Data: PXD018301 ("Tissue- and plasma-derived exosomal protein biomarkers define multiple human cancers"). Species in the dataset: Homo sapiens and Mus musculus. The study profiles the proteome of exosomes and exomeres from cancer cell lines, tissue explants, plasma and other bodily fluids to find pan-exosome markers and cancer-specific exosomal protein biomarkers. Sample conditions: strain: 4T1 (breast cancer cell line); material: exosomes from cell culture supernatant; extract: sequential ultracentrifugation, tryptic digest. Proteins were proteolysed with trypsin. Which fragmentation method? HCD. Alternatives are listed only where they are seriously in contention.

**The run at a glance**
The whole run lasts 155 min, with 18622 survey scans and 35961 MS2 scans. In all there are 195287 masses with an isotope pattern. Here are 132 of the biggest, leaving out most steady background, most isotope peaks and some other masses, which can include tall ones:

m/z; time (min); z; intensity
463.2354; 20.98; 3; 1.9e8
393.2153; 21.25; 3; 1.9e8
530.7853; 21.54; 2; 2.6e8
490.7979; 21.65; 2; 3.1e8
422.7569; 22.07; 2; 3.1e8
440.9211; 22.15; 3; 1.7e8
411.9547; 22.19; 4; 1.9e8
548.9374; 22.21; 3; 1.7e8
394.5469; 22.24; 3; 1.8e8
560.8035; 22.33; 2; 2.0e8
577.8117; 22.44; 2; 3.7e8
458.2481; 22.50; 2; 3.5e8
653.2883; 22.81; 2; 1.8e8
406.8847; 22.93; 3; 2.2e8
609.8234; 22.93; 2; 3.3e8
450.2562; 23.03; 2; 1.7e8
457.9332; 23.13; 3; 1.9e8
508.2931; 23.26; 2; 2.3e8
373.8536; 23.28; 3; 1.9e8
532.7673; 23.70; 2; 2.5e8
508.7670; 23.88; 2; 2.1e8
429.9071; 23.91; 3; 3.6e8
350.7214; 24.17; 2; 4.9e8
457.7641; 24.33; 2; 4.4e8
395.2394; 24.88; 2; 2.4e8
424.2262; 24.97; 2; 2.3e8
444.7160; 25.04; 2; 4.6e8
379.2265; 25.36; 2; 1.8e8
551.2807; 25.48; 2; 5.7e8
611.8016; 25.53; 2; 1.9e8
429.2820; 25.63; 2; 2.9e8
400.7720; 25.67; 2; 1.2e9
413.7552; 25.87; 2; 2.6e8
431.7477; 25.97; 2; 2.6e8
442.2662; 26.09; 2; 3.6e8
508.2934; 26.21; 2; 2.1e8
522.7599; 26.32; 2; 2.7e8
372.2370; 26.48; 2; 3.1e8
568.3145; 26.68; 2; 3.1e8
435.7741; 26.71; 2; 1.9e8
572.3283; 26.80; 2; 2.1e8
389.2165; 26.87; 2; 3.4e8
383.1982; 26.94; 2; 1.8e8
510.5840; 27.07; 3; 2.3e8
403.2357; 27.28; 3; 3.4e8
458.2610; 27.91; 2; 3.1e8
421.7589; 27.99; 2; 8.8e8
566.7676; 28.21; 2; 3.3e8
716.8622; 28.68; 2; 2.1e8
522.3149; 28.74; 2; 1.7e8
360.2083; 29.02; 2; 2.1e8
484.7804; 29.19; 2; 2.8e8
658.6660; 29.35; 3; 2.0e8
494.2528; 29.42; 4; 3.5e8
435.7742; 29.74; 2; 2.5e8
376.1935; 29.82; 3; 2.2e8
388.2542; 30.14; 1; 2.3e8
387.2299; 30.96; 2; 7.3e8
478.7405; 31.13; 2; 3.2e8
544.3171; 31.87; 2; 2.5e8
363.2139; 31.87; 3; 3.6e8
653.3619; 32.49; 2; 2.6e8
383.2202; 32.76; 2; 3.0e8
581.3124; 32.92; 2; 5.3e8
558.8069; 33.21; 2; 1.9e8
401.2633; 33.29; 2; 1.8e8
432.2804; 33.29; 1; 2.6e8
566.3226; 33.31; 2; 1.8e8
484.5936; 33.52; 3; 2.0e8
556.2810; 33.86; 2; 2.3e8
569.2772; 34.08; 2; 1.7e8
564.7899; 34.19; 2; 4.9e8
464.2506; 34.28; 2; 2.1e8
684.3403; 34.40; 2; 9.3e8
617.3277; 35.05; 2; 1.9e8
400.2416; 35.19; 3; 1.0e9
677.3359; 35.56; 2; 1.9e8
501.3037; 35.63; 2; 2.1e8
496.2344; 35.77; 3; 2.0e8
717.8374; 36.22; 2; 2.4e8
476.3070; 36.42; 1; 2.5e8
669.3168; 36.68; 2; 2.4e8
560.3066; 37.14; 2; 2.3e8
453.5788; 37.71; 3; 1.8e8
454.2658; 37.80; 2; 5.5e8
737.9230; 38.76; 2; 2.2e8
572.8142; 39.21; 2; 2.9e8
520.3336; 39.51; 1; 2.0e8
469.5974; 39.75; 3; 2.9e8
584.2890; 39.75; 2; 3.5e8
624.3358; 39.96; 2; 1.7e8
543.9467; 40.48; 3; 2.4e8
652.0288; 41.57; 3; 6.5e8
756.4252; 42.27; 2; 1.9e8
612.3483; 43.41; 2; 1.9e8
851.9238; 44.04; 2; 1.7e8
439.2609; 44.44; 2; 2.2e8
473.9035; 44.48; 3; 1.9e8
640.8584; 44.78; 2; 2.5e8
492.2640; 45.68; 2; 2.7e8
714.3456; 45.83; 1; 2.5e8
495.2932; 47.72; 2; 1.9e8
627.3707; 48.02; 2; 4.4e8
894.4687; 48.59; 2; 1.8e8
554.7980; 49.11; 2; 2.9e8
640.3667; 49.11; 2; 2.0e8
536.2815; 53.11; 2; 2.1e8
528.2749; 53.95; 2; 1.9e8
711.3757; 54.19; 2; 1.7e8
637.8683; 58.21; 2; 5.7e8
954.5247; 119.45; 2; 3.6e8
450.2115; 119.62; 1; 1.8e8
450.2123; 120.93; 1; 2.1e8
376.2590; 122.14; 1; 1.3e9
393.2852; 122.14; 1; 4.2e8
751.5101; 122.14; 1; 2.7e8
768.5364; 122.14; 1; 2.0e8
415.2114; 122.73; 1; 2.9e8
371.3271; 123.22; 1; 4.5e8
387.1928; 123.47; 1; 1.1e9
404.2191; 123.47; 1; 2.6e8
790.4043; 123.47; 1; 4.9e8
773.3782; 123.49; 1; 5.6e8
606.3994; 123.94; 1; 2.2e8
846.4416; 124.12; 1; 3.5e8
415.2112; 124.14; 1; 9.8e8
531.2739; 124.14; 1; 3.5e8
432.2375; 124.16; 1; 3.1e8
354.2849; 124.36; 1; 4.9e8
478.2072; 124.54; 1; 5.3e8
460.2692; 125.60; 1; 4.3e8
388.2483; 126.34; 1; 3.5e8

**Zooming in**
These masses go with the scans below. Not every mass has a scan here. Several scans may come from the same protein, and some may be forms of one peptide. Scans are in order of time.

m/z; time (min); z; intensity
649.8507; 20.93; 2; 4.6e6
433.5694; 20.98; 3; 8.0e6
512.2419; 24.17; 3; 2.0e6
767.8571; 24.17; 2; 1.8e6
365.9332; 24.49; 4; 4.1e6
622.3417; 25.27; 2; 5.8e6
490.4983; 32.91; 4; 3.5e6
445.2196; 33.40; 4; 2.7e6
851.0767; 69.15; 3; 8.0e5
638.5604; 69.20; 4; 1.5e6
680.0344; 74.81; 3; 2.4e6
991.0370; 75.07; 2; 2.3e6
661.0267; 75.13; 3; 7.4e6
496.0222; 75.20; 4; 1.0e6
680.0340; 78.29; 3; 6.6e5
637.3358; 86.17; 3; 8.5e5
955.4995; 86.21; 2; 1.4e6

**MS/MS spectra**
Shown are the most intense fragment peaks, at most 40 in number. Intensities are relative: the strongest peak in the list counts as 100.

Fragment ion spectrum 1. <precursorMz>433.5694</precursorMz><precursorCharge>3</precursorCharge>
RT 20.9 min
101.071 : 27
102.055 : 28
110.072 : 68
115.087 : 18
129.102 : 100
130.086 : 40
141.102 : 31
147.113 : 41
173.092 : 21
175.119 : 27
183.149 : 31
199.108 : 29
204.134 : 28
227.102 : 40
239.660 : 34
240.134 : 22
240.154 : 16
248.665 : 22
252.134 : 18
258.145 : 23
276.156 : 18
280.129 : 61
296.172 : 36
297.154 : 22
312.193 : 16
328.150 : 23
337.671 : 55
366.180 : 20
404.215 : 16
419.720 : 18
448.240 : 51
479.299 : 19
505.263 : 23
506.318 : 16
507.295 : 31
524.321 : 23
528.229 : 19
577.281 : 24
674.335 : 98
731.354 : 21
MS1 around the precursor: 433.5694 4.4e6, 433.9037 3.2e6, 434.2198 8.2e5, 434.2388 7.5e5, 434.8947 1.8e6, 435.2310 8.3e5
Labelled peaks: 101.071: imm(Q); 102.055: imm(E); 129.102: y1-H2O; 130.086: y1-NH3; 147.113: y1; 258.145: y2-H2O; 276.156: y2; 296.172: b2-H2O; 297.154: b2-NH3; 312.193: int. PIT; 328.150: int. TPE; 337.671: y6²⁺; 448.240: y4; 507.295: b4-NH3; 524.321: b4; 528.229: int. PETAE; 577.281: y5; 674.335: y6
Best candidate: [Carbamidomethyl]-QKPITPETAEK, 0.60; alternatively QK[Carbamidomethyl]PITPETAEK, 0.15; alternatively anything else, 0.25

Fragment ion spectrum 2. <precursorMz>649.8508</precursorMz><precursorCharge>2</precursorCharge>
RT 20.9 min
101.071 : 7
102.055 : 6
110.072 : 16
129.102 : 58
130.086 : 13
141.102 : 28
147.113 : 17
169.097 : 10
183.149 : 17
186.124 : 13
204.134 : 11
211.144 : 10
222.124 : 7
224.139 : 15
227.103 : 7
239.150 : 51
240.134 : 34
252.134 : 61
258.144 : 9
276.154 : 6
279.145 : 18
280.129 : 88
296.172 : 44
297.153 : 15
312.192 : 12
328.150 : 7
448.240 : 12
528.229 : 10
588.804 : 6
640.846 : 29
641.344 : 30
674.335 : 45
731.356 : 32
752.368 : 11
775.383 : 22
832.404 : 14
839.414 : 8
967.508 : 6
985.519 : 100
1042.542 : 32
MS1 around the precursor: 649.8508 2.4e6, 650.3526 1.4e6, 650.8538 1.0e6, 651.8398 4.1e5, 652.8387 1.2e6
Labelled peaks: 101.071: imm(Q); 102.055: imm(E); 129.102: y1-H2O; 130.086: y1-NH3; 147.113: y1; 258.144: y2-H2O; 276.154: y2; 296.172: b2-H2O; 297.153: b2-NH3; 312.192: int. PIT; 328.150: int. TPE; 448.240: y4; 528.229: int. PETAE; 640.846: parent-H2O²⁺; 641.344: parent-NH3²⁺; 674.335: y6; 775.383: y7; 967.508: y9-H2O; 985.519: y9
Best candidate: [Carbamidomethyl]-QKPITPETAEK, 0.55; alternatively QK[Carbamidomethyl]PITPETAEK, 0.20; alternatively anything else, 0.25

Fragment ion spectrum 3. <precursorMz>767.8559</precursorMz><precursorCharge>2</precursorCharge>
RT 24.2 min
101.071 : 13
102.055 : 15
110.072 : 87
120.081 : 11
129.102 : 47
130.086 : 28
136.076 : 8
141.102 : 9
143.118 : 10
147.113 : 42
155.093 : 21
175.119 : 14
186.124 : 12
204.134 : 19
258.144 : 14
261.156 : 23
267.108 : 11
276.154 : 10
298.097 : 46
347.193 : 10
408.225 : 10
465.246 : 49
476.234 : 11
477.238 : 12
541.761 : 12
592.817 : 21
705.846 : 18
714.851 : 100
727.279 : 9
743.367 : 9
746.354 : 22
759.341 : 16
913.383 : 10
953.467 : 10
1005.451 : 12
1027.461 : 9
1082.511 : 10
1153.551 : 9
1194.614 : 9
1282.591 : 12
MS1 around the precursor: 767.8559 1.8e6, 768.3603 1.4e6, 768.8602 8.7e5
Labelled peaks: 101.071: imm(Q); 110.072: imm(H); 120.081: imm(F); 129.102: y1-H2O; 130.086: y1-NH3; 147.113: y1; 186.124: y2-H2O; 204.134: y2; 261.156: y3; 298.097: b2; 408.225: y4; 465.246: y5; 727.279: b6; 759.341: parent-NH3²⁺; 913.383: b8
Best candidate: HC[Carbamidomethyl]SQVDSVR[Deamidated]GFGGK, 0.90

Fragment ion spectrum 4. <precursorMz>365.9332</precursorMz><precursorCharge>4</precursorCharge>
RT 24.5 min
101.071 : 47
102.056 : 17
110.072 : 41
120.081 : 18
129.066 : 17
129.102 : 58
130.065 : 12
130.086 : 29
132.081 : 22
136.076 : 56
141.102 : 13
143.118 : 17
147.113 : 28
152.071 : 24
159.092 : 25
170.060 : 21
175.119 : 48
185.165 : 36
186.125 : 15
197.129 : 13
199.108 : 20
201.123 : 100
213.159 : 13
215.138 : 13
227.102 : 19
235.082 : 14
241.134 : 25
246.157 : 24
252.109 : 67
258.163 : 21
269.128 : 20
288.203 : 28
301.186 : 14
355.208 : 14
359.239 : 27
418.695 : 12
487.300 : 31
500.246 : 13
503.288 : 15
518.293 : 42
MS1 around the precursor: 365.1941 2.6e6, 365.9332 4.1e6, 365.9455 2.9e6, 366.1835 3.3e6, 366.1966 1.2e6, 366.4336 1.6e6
Labelled peaks: 102.056: imm(E); 110.072: imm(H); 129.102: y1-H2O; 130.086: y1-NH3; 147.113: y1; 159.092: imm(W); 258.163: a2; 355.208: a3; 418.695: y6²⁺
Best candidate: WVPEITHH[Carbamidomethyl]C[Carbamidomethyl]PK, 0.15; alternatively WVPEITH[Carbamidomethyl]HC[Carbamidomethyl]PK, 0.15; alternatively anything else, 0.70

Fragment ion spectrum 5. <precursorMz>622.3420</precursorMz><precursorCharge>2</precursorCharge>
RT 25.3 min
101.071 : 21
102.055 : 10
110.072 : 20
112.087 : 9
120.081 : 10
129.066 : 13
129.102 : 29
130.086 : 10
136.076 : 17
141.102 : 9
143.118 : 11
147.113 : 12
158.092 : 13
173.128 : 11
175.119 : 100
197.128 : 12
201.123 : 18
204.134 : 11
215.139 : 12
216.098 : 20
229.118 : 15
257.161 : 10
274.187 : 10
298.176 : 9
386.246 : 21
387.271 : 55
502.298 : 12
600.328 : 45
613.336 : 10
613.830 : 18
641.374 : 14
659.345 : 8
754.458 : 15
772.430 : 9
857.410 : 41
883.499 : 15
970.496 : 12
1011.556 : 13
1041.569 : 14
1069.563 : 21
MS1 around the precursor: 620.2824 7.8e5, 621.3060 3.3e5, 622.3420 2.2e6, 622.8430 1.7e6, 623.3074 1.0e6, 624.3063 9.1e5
Labelled peaks: 101.071: imm(Q); 102.055: imm(E); 112.087: imm(R-NH3); 158.092: y1-NH3; 175.119: y1; 201.123: int. DI-CO; 216.098: b2; 229.118: int. DI; 257.161: y2-NH3; 274.187: y2; 386.246: y6²⁺; 387.271: y3; 502.298: y4; 613.336: parent-H2O²⁺; 613.830: parent-NH3²⁺; 641.374: y5-NH3; 754.458: y6-NH3; 857.410: b7; 883.499: y7-NH3; 970.496: b8; 1011.556: y8-NH3; 1041.569: a9; 1069.563: b9
Best candidate: TNQEIRDIVR, 0.99

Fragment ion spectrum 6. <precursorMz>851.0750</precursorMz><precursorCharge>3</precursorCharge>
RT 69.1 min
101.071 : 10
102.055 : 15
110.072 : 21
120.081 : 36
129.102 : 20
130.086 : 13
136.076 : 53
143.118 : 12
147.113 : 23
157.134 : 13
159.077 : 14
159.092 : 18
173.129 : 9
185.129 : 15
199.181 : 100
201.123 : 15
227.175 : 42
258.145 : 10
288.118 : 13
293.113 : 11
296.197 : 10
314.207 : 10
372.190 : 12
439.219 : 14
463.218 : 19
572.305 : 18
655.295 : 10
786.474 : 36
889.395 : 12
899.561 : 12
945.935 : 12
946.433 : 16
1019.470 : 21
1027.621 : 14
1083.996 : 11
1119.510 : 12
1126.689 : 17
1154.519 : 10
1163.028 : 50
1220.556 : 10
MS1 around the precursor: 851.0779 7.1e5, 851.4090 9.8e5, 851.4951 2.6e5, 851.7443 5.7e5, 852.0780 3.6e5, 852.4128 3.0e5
Labelled peaks: 101.071: imm(Q); 102.055: imm(E); 110.072: imm(H); 120.081: imm(F); 129.102: y1-H2O; 130.086: y1-NH3; 136.076: imm(Y); 147.113: y1; 159.077: int. SA; 173.129: int. LS-CO; 199.181: a2; 201.123: int. LS; 227.175: b2; 258.145: y2-H2O; 288.118: int. SAE; 293.113: int. EY; 296.197: b3-H2O; 314.207: b3; 439.219: y3; 655.295: y5; 889.395: y13²⁺; 945.935: y14²⁺; 946.433: y14²⁺+i; 1019.470: y15²⁺; 1083.996: y16²⁺; 1119.510: y17²⁺; 1154.519: y18-NH3²⁺; 1163.028: y18²⁺; 1220.556: y9
Best candidate: LLSAEFLEQHYDRFFSEYEK, 0.99

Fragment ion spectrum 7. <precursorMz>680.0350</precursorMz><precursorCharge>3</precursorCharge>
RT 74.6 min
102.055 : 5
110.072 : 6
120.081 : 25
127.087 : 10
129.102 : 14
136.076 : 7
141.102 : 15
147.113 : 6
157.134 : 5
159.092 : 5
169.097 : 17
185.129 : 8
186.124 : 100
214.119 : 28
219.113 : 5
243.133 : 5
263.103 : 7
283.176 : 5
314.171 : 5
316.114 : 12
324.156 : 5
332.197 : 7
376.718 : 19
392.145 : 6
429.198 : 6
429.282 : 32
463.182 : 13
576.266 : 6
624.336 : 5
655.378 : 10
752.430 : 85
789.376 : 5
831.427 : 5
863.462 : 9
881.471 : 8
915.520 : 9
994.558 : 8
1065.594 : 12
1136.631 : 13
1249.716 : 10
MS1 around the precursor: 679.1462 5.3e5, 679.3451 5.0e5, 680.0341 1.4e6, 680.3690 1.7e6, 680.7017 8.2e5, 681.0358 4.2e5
Labelled peaks: 102.055: imm(E); 120.081: imm(F); 129.102: y1-H2O; 147.113: y1; 157.134: int. AI-CO; 185.129: int. AI; 186.124: a2; 214.119: b2; 243.133: int. LE; 263.103: int. FD; 283.176: int. PK[Carbamidomethyl]; 314.171: int. EAI; 316.114: int. DEA; 324.156: int. EPP; 376.718: y6²⁺; 392.145: int. FDE; 429.198: int. DEAI; 429.282: y3; 463.182: int. FDEA; 655.378: y5; 752.430: y6; 789.376: b7; 863.462: y7-H2O; 881.471: y7; 994.558: y8; 1065.594: y9; 1136.631: y10; 1249.716: y11
Best candidate: NVFDEAILAALEPPEPK[Carbamidomethyl]K, 0.70; alternatively anything else, 0.30

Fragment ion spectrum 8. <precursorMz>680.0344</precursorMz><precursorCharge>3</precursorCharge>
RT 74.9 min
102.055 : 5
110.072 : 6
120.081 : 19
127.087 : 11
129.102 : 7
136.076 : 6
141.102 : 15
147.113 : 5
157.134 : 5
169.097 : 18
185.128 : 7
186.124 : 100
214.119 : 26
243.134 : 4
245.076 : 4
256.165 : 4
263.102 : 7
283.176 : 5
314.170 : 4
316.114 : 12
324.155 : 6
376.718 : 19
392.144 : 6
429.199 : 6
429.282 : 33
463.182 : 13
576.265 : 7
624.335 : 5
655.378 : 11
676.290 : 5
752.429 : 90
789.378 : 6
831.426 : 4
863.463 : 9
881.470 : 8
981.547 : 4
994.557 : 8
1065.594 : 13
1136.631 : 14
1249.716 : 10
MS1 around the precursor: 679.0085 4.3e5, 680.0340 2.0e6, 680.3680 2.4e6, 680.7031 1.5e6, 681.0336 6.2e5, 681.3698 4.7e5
Labelled peaks: 102.055: imm(E); 120.081: imm(F); 129.102: y1-H2O; 147.113: y1; 157.134: int. AI-CO; 185.128: int. AI; 186.124: a2; 214.119: b2; 243.134: int. LE; 245.076: int. DE; 256.165: int. LAA; 263.102: int. FD; 283.176: int. PK[Carbamidomethyl]; 314.170: int. EAI; 316.114: int. DEA; 324.155: int. EPP; 376.718: y6²⁺; 392.144: int. FDE; 429.199: int. DEAI; 429.282: y3; 463.182: int. FDEA; 655.378: y5; 676.290: b6; 752.429: y6; 789.378: b7; 863.463: y7-H2O; 881.470: y7; 994.557: y8; 1065.594: y9; 1136.631: y10; 1249.716: y11
Best candidate: NVFDEAILAALEPPEPK[Carbamidomethyl]K, 0.70; alternatively anything else, 0.30

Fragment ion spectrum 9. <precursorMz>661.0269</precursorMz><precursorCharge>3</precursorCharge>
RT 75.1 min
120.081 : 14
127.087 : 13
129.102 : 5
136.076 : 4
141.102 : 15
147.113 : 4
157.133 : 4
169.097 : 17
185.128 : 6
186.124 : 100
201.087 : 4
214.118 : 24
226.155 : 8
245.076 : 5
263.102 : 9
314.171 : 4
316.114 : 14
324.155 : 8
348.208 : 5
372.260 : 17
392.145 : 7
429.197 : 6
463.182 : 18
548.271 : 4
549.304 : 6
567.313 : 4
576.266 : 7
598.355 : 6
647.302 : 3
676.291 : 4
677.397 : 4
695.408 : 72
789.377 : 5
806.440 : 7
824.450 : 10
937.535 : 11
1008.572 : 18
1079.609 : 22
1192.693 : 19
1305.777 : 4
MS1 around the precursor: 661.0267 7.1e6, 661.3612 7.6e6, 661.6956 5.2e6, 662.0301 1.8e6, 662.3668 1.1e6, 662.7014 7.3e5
Labelled peaks: 120.081: imm(F); 129.102: y1-H2O; 147.113: y1; 157.133: int. AI-CO; 185.128: int. AI; 186.124: a2; 201.087: int. EA; 214.118: b2; 226.155: int. PK; 245.076: int. DE; 263.102: int. FD; 314.171: int. EAI; 316.114: int. DEA; 324.155: int. EPP; 348.208: y6²⁺; 372.260: y3; 392.145: int. FDE; 429.197: int. DEAI; 463.182: int. FDEA; 549.304: int. PPEPK; 598.355: y5; 676.291: b6; 677.397: y6-H2O; 695.408: y6; 789.377: b7; 806.440: y7-H2O; 824.450: y7; 937.535: y8; 1008.572: y9; 1079.609: y10; 1192.693: y11; 1305.777: y12
Best candidate: NVFDEAILAALEPPEPKK, 0.99

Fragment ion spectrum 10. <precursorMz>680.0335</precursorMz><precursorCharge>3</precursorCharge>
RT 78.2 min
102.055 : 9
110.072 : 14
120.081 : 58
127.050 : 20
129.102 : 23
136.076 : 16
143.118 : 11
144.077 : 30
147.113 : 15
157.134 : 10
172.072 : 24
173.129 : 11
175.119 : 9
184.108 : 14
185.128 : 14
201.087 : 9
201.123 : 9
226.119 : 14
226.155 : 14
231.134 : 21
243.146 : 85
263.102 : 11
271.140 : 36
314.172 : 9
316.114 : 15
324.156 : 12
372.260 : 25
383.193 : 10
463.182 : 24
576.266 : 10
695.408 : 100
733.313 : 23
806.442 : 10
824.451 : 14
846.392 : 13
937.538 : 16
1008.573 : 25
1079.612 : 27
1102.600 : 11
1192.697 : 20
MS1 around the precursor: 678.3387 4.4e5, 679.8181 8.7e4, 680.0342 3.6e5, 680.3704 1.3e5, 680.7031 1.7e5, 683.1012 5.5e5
Against scan 9, this peptide measures about 57.02 Da heavier. Shared peaks include scan 9's y1, y3, y6, y7, y8, y9, y10 and y11. Shifted by that mass: scan 9's b2 to 271.140, b6 to 733.313, b7 to 846.392.
Labelled peaks: 102.055: imm(E); 120.081: imm(F); 129.102: y1-H2O; 144.077: a1; 147.113: y1; 157.134: int. AI-CO; 172.072: b1; 185.128: int. AI; 201.087: int. EA; 226.155: int. PK; 243.146: a2; 263.102: int. FD; 271.140: b2; 314.172: int. EAI; 316.114: int. DEA; 324.156: int. EPP; 372.260: y3; 463.182: int. FDEA; 695.408: y6; 733.313: b6; 806.442: y7-H2O; 824.451: y7; 846.392: b7; 937.538: y8; 1008.573: y9; 1079.612: y10; 1192.697: y11
Best candidate: [Carbamidomethyl]-NVFDEAILAALEPPEPKK, 0.90

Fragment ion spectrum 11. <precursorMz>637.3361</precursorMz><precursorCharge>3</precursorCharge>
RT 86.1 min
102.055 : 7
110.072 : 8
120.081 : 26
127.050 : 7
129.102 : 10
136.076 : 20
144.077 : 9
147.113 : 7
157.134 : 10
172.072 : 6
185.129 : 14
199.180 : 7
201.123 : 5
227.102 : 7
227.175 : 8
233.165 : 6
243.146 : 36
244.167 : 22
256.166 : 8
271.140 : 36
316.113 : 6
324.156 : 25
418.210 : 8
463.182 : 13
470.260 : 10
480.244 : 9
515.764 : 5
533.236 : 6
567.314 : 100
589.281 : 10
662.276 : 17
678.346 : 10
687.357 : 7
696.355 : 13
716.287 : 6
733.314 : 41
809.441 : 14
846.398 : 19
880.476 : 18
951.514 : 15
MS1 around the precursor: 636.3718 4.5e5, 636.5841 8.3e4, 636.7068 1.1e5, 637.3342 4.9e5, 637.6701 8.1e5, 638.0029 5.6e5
Compared with scan 10, the neutral mass is about 128.09 Da lighter. Recurring here: that scan's b1, b2, b6, b7 and y1. Shifted by that mass: scan 10's y3 to 244.167 (y2 here), y6 to 567.314 (y5 here), y7 to 696.355 (y6 here), y8 to 809.441 (y7 here), y9 to 880.476 (y8 here).
Labelled peaks: 102.055: imm(E); 120.081: imm(F); 129.102: y1-H2O; 144.077: a1; 147.113: y1; 157.134: int. AI-CO; 172.072: b1; 185.129: int. AI; 199.180: int. IL-CO; 227.102: int. EP; 227.175: int. IL; 243.146: a2; 244.167: y2; 256.166: int. LAA; 271.140: b2; 316.113: int. DEA; 324.156: int. EPP; 418.210: b3; 463.182: int. FDEA; 470.260: y4; 533.236: b4; 567.314: y5; 662.276: b5; 678.346: y6-H2O; 696.355: y6; 716.287: b6-NH3; 733.314: b6; 809.441: y7; 846.398: b7; 880.476: y8; 951.514: y9
Best candidate: [Carbamidomethyl]-NVFDEAILAALEPPEPK, 0.85; alternatively anything else, 0.15

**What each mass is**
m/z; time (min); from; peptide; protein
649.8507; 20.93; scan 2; [Carbamidomethyl]-QKPITPETAEK (uncertain); Cdc42, if the peptide is right
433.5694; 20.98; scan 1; [Carbamidomethyl]-QKPITPETAEK (uncertain); Cdc42, if the peptide is right
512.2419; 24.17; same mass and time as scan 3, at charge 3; HC[Carbamidomethyl]SQVDSVR[Deamidated]GFGGK; Cttn
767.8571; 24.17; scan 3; HC[Carbamidomethyl]SQVDSVR[Deamidated]GFGGK; Cttn
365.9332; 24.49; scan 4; WVPEITHH[Carbamidomethyl]C[Carbamidomethyl]PK (only a guess); Cdc42, if the peptide is right
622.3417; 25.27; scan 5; TNQEIRDIVR; Anxa7
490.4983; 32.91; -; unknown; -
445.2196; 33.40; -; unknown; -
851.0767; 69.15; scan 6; LLSAEFLEQHYDRFFSEYEK; Cab39
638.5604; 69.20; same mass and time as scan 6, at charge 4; LLSAEFLEQHYDRFFSEYEK; Cab39
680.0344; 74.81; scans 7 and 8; NVFDEAILAALEPPEPK[Carbamidomethyl]K (uncertain); Cdc42, if the peptide is right
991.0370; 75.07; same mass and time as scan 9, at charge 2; NVFDEAILAALEPPEPKK; Cdc42
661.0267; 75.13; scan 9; NVFDEAILAALEPPEPKK; Cdc42
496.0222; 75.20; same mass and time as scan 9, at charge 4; NVFDEAILAALEPPEPKK; Cdc42
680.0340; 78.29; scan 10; [Carbamidomethyl]-NVFDEAILAALEPPEPKK; Cdc42
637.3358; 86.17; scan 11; [Carbamidomethyl]-NVFDEAILAALEPPEPK; Cdc42
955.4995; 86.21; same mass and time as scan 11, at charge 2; [Carbamidomethyl]-NVFDEAILAALEPPEPK; Cdc42

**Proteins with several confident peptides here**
- Scans 9, 10 and 11: 2 peptides of Cell division control protein 42 homolog (Cdc42, P60766). These scans cover residues 167-184 of its 191 residues. Scans 1, 2, 4, 7 and 8 may belong here too.